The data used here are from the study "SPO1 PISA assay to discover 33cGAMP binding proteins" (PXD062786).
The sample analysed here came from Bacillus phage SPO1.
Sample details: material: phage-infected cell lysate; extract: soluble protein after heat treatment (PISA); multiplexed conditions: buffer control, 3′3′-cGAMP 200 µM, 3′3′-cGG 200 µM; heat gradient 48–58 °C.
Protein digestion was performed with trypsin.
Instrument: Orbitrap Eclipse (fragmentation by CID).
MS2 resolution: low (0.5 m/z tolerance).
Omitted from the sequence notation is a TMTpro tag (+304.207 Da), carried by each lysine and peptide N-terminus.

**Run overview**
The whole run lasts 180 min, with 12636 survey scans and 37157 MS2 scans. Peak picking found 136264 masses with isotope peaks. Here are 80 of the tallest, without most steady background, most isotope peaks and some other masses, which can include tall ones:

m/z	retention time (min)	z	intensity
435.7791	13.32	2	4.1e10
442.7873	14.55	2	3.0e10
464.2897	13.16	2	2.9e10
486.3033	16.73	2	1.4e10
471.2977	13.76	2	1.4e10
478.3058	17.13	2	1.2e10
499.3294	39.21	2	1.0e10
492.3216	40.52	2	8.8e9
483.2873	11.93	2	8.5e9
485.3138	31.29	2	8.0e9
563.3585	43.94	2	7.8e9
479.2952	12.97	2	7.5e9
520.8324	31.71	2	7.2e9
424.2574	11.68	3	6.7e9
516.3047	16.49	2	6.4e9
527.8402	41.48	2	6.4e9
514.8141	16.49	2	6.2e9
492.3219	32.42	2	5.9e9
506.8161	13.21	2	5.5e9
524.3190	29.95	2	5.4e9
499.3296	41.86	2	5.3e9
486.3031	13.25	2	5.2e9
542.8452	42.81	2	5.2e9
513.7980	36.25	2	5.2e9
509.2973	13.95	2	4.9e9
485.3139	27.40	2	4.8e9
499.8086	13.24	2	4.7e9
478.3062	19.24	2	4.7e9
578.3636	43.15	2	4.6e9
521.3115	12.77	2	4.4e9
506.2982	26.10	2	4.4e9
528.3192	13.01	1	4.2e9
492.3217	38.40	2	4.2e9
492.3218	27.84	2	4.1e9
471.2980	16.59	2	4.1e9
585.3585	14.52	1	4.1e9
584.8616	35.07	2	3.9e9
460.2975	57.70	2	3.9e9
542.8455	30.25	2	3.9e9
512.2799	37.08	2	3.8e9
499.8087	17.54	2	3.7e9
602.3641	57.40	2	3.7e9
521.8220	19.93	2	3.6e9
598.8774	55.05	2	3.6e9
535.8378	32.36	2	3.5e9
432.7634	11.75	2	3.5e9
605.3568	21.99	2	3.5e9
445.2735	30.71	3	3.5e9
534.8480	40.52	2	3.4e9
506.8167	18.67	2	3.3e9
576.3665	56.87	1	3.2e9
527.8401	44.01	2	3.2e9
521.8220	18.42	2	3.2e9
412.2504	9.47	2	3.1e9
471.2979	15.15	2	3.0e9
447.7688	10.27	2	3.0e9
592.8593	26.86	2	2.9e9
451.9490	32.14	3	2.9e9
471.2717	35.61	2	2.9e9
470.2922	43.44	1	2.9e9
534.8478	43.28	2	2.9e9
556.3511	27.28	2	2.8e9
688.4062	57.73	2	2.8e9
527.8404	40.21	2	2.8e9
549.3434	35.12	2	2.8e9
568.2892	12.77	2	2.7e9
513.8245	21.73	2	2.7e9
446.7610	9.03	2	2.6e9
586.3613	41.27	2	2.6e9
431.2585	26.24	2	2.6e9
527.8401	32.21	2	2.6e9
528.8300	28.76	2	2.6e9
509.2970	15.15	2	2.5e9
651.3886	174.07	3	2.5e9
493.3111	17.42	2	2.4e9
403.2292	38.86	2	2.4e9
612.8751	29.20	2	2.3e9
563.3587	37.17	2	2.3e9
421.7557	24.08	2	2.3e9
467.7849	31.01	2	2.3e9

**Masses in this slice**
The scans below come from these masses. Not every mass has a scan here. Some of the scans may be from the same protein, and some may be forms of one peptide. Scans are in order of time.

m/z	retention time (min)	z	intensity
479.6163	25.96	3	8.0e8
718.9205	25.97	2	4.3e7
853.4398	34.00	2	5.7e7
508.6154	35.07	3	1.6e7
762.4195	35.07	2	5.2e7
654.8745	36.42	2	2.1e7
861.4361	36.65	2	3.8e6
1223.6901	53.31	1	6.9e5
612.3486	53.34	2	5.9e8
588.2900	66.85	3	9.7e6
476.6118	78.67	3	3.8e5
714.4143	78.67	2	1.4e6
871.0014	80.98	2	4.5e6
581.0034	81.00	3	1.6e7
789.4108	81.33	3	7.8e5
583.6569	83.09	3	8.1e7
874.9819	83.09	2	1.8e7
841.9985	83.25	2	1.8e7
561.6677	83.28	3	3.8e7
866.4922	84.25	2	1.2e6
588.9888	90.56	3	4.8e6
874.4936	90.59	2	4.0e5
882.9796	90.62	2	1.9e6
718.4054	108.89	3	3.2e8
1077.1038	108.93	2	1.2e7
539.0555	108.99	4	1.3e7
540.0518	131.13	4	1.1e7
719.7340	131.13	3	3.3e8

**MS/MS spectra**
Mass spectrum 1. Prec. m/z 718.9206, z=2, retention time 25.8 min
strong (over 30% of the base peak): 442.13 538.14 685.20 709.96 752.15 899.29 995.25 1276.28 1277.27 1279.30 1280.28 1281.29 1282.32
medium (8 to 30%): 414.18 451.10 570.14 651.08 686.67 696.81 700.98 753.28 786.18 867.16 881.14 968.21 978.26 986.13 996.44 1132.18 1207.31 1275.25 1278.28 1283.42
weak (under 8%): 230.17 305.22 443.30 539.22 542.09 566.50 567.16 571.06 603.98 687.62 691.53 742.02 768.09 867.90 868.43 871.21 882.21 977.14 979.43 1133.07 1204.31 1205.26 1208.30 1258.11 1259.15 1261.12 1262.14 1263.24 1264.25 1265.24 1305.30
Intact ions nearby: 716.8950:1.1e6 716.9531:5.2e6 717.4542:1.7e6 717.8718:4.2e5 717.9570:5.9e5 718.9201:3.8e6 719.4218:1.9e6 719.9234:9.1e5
Fragment assignments:
414.18 → a1
442.13 → b1
443.30 → b1 M+1
451.10 → y1
538.14 → y2
539.22 → y2 M+1
542.09 → a2
570.14 → b2
571.06 → b2 M+1
651.08 → y3
685.20 → b3
709.96 → precursor-H2O 2+
752.15 → y4
753.28 → y4 M+1
786.18 → b4
867.16 → y5
871.21 → a5
899.29 → b5
968.21 → b6-H2O
978.26 → y6-NH3
979.43 → y6-NH3 M+1
995.25 → y6
996.44 → y6 M+1
Peptide call: HQDTISK
Match confidence: 99%
Source protein: Gp3.3 (3.3, B6V2N6)

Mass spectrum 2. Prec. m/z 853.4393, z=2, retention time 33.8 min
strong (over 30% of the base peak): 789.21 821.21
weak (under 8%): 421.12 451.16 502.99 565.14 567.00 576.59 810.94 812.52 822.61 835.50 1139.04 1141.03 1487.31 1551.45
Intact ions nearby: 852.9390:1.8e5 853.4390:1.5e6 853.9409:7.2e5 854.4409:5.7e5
Fragment assignments:
451.16 → y1
565.14 → y2
567.00 → b2
Peptide call: M(+15.99)DAQEM(+15.99)VNK
Match confidence: 65%
Source protein: Gp3.3 (3.3, B6V2N6), if the peptide is right

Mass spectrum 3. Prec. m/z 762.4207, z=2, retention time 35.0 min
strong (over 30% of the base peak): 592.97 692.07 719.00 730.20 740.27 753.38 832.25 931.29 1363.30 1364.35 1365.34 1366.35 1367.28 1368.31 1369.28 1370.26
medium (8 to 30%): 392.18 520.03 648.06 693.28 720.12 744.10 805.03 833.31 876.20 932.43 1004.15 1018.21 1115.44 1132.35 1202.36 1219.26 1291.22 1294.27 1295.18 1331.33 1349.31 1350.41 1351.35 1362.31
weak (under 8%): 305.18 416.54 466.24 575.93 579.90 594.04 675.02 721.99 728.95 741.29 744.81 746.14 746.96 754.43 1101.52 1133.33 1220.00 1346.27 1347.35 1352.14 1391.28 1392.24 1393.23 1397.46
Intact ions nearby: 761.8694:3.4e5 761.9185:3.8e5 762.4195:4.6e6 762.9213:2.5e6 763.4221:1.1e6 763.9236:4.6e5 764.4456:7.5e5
Fragment assignments:
520.03 → b2
575.93 → y5-NH3
592.97 → y5
594.04 → y5 M+1
648.06 → b3
675.02 → y6-NH3
692.07 → y6
719.00 → b4
720.12 → b4 M+1
753.38 → precursor-H2O 2+
805.03 → y7
832.25 → b5
833.31 → b5 M+1
876.20 → y8
931.29 → b6
932.43 → b6 M+1
1004.15 → y9
1018.21 → b7
1132.35 → y10
1133.33 → y10 M+1
1202.36 → b9-H2O
1349.31 → b10
1350.41 → b10 M+1
Peptide call: SQQAIVSTTER
Match confidence: 99%
Source protein: Gp3.3 (3.3, B6V2N6)

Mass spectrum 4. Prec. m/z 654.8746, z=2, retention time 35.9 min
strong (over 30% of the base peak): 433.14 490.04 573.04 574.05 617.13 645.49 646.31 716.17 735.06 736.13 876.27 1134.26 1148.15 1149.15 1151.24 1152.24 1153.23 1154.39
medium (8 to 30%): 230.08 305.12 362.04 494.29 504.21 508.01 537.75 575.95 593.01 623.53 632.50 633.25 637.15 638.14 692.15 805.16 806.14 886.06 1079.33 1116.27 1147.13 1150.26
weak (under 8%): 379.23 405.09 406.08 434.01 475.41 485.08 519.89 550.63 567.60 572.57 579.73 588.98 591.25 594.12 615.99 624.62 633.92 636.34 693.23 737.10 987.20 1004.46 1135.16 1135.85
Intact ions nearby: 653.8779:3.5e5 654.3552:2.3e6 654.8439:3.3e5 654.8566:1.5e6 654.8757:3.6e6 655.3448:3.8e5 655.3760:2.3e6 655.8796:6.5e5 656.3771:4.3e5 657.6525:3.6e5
Relative to scan 3, the neutral mass is about 215.09 Da lighter. Shared peaks include scan 3's y5, y6, y7 and y8. Shifted by that mass: that scan's b3 to 433.14 (b1 here), b4 to 504.21 (b2 here), b5 to 617.13 (b3 here), b6 to 716.17 (b4 here), b10 to 1134.26 (b8 here).
Fragment assignments:
433.14 → b1
434.01 → b1 M+1
504.21 → b2
593.01 → y5
617.13 → b3
645.49 → precursor-H2O 2+
692.15 → y6
693.23 → y6 M+1
716.17 → b4
805.16 → y7
876.27 → y8
1134.26 → b8
1135.16 → b8 M+1
Peptide call: QAIVSTTER
Match confidence: 98%
Source protein: Gp3.3 (3.3, B6V2N6)

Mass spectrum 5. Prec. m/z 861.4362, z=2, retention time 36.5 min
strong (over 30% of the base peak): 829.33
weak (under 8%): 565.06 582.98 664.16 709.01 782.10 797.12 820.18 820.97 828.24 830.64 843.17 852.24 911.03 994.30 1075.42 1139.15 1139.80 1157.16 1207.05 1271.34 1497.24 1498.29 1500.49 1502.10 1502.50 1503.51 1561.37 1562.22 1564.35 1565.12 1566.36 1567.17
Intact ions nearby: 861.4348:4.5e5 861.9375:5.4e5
Fragment assignments:
582.98 → b2
664.16 → y3
782.10 → b4
1139.15 → b7-H2O
1271.34 → b8
Peptide call: M(+31.99)DAQEM(+15.99)VNK
Match confidence: 40%
Source protein: Gp3.3 (3.3, B6V2N6), if the peptide is right

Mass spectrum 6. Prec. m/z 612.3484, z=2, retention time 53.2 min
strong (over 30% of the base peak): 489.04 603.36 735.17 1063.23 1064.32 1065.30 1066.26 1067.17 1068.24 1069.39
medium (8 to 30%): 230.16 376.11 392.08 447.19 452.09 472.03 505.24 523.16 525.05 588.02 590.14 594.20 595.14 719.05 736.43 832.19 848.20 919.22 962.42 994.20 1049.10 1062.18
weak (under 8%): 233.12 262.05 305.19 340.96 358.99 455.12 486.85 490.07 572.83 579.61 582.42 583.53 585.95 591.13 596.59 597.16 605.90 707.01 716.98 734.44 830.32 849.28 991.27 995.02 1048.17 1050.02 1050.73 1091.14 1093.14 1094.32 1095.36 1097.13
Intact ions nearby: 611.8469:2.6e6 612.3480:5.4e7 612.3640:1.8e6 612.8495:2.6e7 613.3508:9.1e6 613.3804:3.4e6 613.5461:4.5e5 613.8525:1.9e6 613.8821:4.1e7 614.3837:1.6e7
Fragment assignments:
262.05 → y2
358.99 → y3-NH3
376.11 → y3
392.08 → b1
472.03 → y4-NH3
489.04 → y4
490.07 → y4 M+1
505.24 → b2
588.02 → b3-H2O
603.36 → precursor-H2O 2+
719.05 → y6
735.17 → b4
830.32 → b5-H2O
832.19 → y7
848.20 → b5
849.28 → b5 M+1
962.42 → b6
Peptide call: SITELNSR
Match confidence: 99%
Source protein: Gp3.3 (3.3, B6V2N6)

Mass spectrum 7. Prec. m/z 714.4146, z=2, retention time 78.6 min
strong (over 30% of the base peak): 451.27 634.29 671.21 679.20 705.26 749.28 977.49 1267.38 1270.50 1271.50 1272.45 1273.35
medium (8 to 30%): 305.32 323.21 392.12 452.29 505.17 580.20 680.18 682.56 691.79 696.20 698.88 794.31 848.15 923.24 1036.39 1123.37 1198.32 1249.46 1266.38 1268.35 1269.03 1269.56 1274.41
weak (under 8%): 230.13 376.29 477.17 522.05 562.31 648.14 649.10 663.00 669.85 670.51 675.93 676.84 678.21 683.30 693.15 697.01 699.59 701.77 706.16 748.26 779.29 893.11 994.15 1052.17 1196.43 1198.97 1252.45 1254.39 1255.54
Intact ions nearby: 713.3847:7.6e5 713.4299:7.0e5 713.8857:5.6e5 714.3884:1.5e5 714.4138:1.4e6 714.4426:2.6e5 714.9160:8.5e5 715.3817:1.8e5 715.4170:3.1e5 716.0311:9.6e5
Fragment assignments:
392.12 → b1
451.27 → y1
452.29 → y1 M+1
477.17 → a2
505.17 → b2
562.31 → y2-H2O
580.20 → y2
634.29 → b3
679.20 → y3
680.18 → y3 M+1
705.26 → precursor-H2O 2+
749.28 → b4
794.31 → y4
848.15 → b5
923.24 → y5
977.49 → b6
1036.39 → y6
Peptide call: SLEDVEK
Match confidence: 99%
Source protein: Gp3.3 (3.3, B6V2N6)

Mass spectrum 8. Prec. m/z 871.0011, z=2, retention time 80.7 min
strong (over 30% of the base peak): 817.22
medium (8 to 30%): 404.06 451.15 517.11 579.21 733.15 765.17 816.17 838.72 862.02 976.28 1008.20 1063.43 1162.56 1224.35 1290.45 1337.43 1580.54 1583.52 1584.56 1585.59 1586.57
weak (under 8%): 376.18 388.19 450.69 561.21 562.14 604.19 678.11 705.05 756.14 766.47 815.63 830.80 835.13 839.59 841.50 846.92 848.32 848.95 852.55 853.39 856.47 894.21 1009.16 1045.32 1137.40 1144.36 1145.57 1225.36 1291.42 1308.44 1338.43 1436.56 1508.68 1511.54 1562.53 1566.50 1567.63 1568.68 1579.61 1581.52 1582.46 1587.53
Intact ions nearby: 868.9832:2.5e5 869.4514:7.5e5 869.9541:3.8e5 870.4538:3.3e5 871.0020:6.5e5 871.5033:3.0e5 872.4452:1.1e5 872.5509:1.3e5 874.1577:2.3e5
Fragment assignments:
376.18 → a1
404.06 → b1
451.15 → y1
517.11 → b2
561.21 → y2-H2O
562.14 → y2-NH3
579.21 → y2
604.19 → b3
678.11 → y3
733.15 → b4
765.17 → y4
862.02 → precursor-H2O 2+
894.21 → y5
976.28 → b6
1008.20 → y6
1009.16 → y6 M+1
1045.32 → b7-H2O
1063.43 → b7
1137.40 → y7
1144.36 → b8-H2O
1162.56 → b8
1224.35 → y8
1225.36 → y8 M+1
1290.45 → b9
1291.42 → b9 M+1
1337.43 → y9
1338.43 → y9 M+1
Peptide call: VLSENESVQK
Match confidence: 99%
Source protein: Gp3.3 (3.3, B6V2N6)

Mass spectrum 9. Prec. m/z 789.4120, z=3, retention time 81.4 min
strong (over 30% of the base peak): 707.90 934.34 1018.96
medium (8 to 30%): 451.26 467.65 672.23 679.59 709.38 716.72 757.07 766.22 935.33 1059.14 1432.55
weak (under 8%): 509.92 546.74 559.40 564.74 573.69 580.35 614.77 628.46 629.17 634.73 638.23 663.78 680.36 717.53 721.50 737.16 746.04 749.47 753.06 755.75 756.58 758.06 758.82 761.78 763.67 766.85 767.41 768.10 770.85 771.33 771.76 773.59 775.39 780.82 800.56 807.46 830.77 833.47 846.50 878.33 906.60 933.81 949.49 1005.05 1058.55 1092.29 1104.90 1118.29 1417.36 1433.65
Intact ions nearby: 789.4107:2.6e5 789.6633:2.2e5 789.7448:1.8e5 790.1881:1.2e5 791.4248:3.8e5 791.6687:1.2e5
Fragment assignments:
451.26 → y1
467.65 → y6 2+
546.74 → y8 2+
580.35 → y2
672.23 → b10-H2O 2+
707.90 → b11-H2O 2+
709.38 → y3
716.72 → b11 2+
766.22 → y4
833.47 → y13 2+
934.34 → y6
935.33 → y6 M+1
1058.55 → b7
1432.55 → b11
1433.65 → b11 M+1
Peptide call: EVAPEEVSESAPAGEEK
Match confidence: 99%
Source protein: Gp3.3 (3.3, B6V2N6)

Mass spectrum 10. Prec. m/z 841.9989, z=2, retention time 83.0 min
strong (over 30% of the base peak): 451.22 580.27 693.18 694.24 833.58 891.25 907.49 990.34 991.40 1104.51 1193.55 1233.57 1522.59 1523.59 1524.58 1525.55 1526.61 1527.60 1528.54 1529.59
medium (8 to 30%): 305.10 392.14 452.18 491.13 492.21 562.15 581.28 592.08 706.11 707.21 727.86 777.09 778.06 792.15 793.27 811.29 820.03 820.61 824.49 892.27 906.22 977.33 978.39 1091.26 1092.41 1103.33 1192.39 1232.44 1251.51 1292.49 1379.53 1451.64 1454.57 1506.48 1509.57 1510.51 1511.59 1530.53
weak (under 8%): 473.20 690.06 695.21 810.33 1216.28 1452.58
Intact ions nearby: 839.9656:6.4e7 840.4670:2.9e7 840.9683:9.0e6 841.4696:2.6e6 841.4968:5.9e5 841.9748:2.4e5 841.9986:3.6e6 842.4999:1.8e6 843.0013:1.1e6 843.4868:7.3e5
Fragment assignments:
392.14 → b1
451.22 → y1
473.20 → b2-H2O
491.13 → b2
492.21 → b2 M+1
562.15 → y2-H2O
580.27 → y2
581.28 → y2 M+1
592.08 → b3
693.18 → y3
706.11 → b4
777.09 → b5
792.15 → y4
891.25 → b6
892.27 → b6 M+1
906.22 → y5
977.33 → y6
990.34 → b7
1091.26 → y7
1103.33 → b8
1192.39 → y8
1232.44 → b9
Peptide call: SVTNANVIEK
Match confidence: 99%
Source protein: Gp3.3 (3.3, B6V2N6)

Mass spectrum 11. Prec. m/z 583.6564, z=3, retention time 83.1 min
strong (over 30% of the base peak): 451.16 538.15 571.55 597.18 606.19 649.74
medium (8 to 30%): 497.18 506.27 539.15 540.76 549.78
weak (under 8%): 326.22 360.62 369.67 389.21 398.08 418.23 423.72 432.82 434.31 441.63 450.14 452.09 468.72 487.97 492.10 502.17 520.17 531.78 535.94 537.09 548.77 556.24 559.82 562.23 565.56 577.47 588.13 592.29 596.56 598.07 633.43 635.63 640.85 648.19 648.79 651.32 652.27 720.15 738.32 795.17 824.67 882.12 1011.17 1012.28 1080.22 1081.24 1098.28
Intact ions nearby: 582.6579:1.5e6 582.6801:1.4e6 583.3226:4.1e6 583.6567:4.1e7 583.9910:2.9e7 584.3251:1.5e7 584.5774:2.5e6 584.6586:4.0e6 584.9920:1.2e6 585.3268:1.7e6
Fragment assignments:
326.22 → y3 2+
369.67 → y4 2+
418.23 → b1
451.16 → y1
452.09 → y1 M+1
497.18 → b6-H2O 2+
506.27 → b6 2+
538.15 → y2
539.15 → y2 M+1
540.76 → b7-H2O 2+
549.78 → b7 2+
597.18 → b8-H2O 2+
606.19 → b8 2+
640.85 → b9-H2O 2+
649.74 → b9 2+
651.32 → y3
652.27 → y3 M+1
738.32 → y4
795.17 → b4
1098.28 → b7
Peptide call: LTEM(+15.99)SESLSK
Match confidence: 99%
Source protein: Gp3.3 (3.3, B6V2N6)

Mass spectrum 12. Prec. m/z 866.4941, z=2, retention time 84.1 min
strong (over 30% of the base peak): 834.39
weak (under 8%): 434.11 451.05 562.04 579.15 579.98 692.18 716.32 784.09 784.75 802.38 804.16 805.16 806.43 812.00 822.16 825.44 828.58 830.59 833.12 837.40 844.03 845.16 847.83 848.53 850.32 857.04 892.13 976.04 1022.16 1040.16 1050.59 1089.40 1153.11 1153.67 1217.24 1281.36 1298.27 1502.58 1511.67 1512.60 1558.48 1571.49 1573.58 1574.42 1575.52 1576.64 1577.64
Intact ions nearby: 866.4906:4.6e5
Fragment assignments:
451.05 → y1
579.15 → y2
579.98 → y2 M+1
692.18 → y3
822.16 → b5-H2O
1040.16 → b7
1281.36 → b9
Peptide call: EM(+15.99)TGTSLIQK
Match confidence: 90%

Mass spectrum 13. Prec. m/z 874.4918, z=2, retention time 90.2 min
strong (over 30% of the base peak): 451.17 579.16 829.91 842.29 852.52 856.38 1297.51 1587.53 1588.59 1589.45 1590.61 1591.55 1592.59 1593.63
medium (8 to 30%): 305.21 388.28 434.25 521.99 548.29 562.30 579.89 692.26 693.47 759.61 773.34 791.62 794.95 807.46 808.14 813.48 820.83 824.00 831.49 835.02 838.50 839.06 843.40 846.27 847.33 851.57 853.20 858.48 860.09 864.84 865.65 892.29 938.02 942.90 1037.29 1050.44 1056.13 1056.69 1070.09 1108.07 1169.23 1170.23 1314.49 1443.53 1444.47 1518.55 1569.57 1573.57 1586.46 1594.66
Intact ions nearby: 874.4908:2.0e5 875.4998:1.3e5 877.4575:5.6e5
Compared with scan 12, the neutral mass is about 16.00 Da heavier. Shared peaks include scan 12's y1, y2 and y3. Shifted by that mass: that scan's b9 to 1297.51.
Fragment assignments:
451.17 → y1
579.16 → y2
692.26 → y3
856.38 → b5
892.29 → y5
1050.44 → y7
1297.51 → b9
1314.49 → y9
Peptide call: EM(+31.99)TGTSLIQK
Match confidence: 90%

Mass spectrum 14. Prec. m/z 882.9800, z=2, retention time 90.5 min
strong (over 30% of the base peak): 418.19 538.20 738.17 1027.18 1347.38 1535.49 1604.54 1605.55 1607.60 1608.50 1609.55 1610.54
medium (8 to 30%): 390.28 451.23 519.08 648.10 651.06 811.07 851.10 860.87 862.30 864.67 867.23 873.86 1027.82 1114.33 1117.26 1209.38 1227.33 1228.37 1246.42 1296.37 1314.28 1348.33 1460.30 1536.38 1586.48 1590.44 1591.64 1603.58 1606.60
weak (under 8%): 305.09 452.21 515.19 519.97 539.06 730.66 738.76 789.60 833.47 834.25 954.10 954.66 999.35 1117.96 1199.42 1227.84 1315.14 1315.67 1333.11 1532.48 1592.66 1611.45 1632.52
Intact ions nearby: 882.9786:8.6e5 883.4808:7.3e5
Against scan 11, this peptide measures about 16.00 Da heavier. The peaks in common include scan 11's b1, y1, y2, y3 and y4. Shifted by that mass: scan 11's b4 to 811.07, b7 to 1114.33.
Fragment assignments:
390.28 → a1
418.19 → b1
451.23 → y1
452.21 → y1 M+1
519.08 → b2
519.97 → b2 M+1
538.20 → y2
539.06 → y2 M+1
648.10 → b3
651.06 → y3
738.17 → y4
811.07 → b4
867.23 → y5
873.86 → precursor-H2O 2+
954.10 → y6
999.35 → a6
1027.18 → b6
1114.33 → b7
1117.26 → y7
1199.42 → a8
1209.38 → b8-H2O
1227.33 → b8
1246.42 → y8
1296.37 → b9-H2O
1314.28 → b9
1315.14 → b9 M+1
1347.38 → y9
1348.33 → y9 M+1
Peptide call: LTEM(+31.99)SESLSK
Match confidence: 90%
Source protein: Gp3.3 (3.3, B6V2N6)

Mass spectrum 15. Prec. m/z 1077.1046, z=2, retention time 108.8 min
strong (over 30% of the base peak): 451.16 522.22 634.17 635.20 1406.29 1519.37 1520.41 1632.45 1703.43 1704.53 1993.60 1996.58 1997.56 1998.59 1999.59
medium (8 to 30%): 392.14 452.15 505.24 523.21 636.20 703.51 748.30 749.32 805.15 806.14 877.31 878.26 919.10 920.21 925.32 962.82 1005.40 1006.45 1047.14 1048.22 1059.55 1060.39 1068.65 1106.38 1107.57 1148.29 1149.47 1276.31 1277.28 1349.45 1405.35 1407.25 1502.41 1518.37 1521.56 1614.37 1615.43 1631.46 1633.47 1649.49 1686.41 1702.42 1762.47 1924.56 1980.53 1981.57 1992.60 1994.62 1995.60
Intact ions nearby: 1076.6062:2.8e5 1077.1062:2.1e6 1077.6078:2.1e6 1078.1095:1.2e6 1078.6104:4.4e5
Fragment assignments:
392.14 → b1
451.16 → y1
452.15 → y1 M+1
505.24 → b2
522.22 → y2
523.21 → y2 M+1
634.17 → b3
635.20 → y3
636.20 → y3 M+1
748.30 → y4
749.32 → y4 M+1
805.15 → b5
877.31 → y5
919.10 → b6
1005.40 → y6
1047.14 → b7
1106.38 → y7
1148.29 → b8
1276.31 → b9
1405.35 → b10
1518.37 → b11
1519.37 → y11
1520.41 → y11 M+1
1631.46 → b12
Peptide call: SIEGNNQTQELLAK
Match confidence: 99%
Source protein: Gp3.3 (3.3, B6V2N6)

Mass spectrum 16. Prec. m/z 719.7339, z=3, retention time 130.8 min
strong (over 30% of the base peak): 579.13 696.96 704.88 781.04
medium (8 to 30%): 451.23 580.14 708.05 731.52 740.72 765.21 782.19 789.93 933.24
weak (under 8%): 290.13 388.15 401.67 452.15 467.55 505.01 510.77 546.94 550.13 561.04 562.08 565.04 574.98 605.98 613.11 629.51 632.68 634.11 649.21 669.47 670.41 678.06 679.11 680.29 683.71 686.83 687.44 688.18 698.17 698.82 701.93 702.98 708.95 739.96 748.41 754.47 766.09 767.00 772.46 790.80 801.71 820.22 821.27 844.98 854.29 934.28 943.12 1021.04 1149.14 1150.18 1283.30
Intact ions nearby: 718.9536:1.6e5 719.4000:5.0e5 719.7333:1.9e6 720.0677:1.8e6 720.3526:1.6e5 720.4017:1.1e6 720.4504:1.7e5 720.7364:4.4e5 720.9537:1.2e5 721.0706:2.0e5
Against scan 8, this peptide measures about 416.19 Da heavier. The peaks in common include that scan's y1, y2, y3 and y4. Moved by the same mass: scan 8's b1 to 820.22 (b5 here), b2 to 933.24 (b6 here).
Fragment assignments:
451.23 → y1
452.15 → y1 M+1
510.77 → b7 2+
562.08 → y2-NH3
579.13 → y2
580.14 → y2 M+1
634.11 → b3
678.06 → y3
679.11 → y3 M+1
696.96 → b10 2+
740.72 → b11 2+
765.21 → y4
766.09 → y4 M+1
781.04 → b12-H2O 2+
789.93 → b12 2+
820.22 → b5
821.27 → b5 M+1
933.24 → b6
934.28 → b6 M+1
Peptide call: SLESVLSENESVQK
Match confidence: 99%
Source protein: Gp3.3 (3.3, B6V2N6)

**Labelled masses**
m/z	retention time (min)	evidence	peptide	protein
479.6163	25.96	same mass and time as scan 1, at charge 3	HQDTISK	Gp3.3 (B6V2N6)
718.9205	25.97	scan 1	HQDTISK	Gp3.3 (B6V2N6)
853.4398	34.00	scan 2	M(+15.99)DAQEM(+15.99)VNK (uncertain)	Gp3.3 (B6V2N6), if the peptide is right
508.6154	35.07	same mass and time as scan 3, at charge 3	SQQAIVSTTER	Gp3.3 (B6V2N6)
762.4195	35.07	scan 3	SQQAIVSTTER	Gp3.3 (B6V2N6)
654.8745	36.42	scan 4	QAIVSTTER	Gp3.3 (B6V2N6)
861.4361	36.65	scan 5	M(+31.99)DAQEM(+15.99)VNK (only a guess)	Gp3.3 (B6V2N6), if the peptide is right
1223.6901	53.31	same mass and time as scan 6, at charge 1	SITELNSR	Gp3.3 (B6V2N6)
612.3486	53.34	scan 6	SITELNSR	Gp3.3 (B6V2N6)
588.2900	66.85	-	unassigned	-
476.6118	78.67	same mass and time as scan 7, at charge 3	SLEDVEK	Gp3.3 (B6V2N6)
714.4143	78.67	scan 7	SLEDVEK	Gp3.3 (B6V2N6)
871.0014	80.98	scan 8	VLSENESVQK	Gp3.3 (B6V2N6)
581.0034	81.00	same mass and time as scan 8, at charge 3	VLSENESVQK	Gp3.3 (B6V2N6)
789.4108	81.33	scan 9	EVAPEEVSESAPAGEEK	Gp3.3 (B6V2N6)
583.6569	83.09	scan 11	LTEM(+15.99)SESLSK	Gp3.3 (B6V2N6)
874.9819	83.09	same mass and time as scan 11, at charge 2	LTEM(+15.99)SESLSK	Gp3.3 (B6V2N6)
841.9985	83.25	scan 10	SVTNANVIEK	Gp3.3 (B6V2N6)
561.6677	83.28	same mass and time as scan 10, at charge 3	SVTNANVIEK	Gp3.3 (B6V2N6)
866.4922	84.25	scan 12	EM(+15.99)TGTSLIQK	-
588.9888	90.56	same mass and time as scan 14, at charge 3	LTEM(+31.99)SESLSK	Gp3.3 (B6V2N6)
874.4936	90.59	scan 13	EM(+31.99)TGTSLIQK	-
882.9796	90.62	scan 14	LTEM(+31.99)SESLSK	Gp3.3 (B6V2N6)
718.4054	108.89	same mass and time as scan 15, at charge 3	SIEGNNQTQELLAK	Gp3.3 (B6V2N6)
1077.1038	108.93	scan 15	SIEGNNQTQELLAK	Gp3.3 (B6V2N6)
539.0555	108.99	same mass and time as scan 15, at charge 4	SIEGNNQTQELLAK	Gp3.3 (B6V2N6)
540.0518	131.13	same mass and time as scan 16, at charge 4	SLESVLSENESVQK	Gp3.3 (B6V2N6)
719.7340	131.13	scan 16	SLESVLSENESVQK	Gp3.3 (B6V2N6)

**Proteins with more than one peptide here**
- Scans 1, 3, 4, 6, 7, 8, 9, 10, 11, 14, 15 and 16: 11 peptides of Gp3.3 (3.3, B6V2N6). These scans cover residues 10-26, 32-48, 78-91, 113-133, 141-151, 155-162 and 174-183 of its 244 residues. Scans 2 and 5 may belong here too.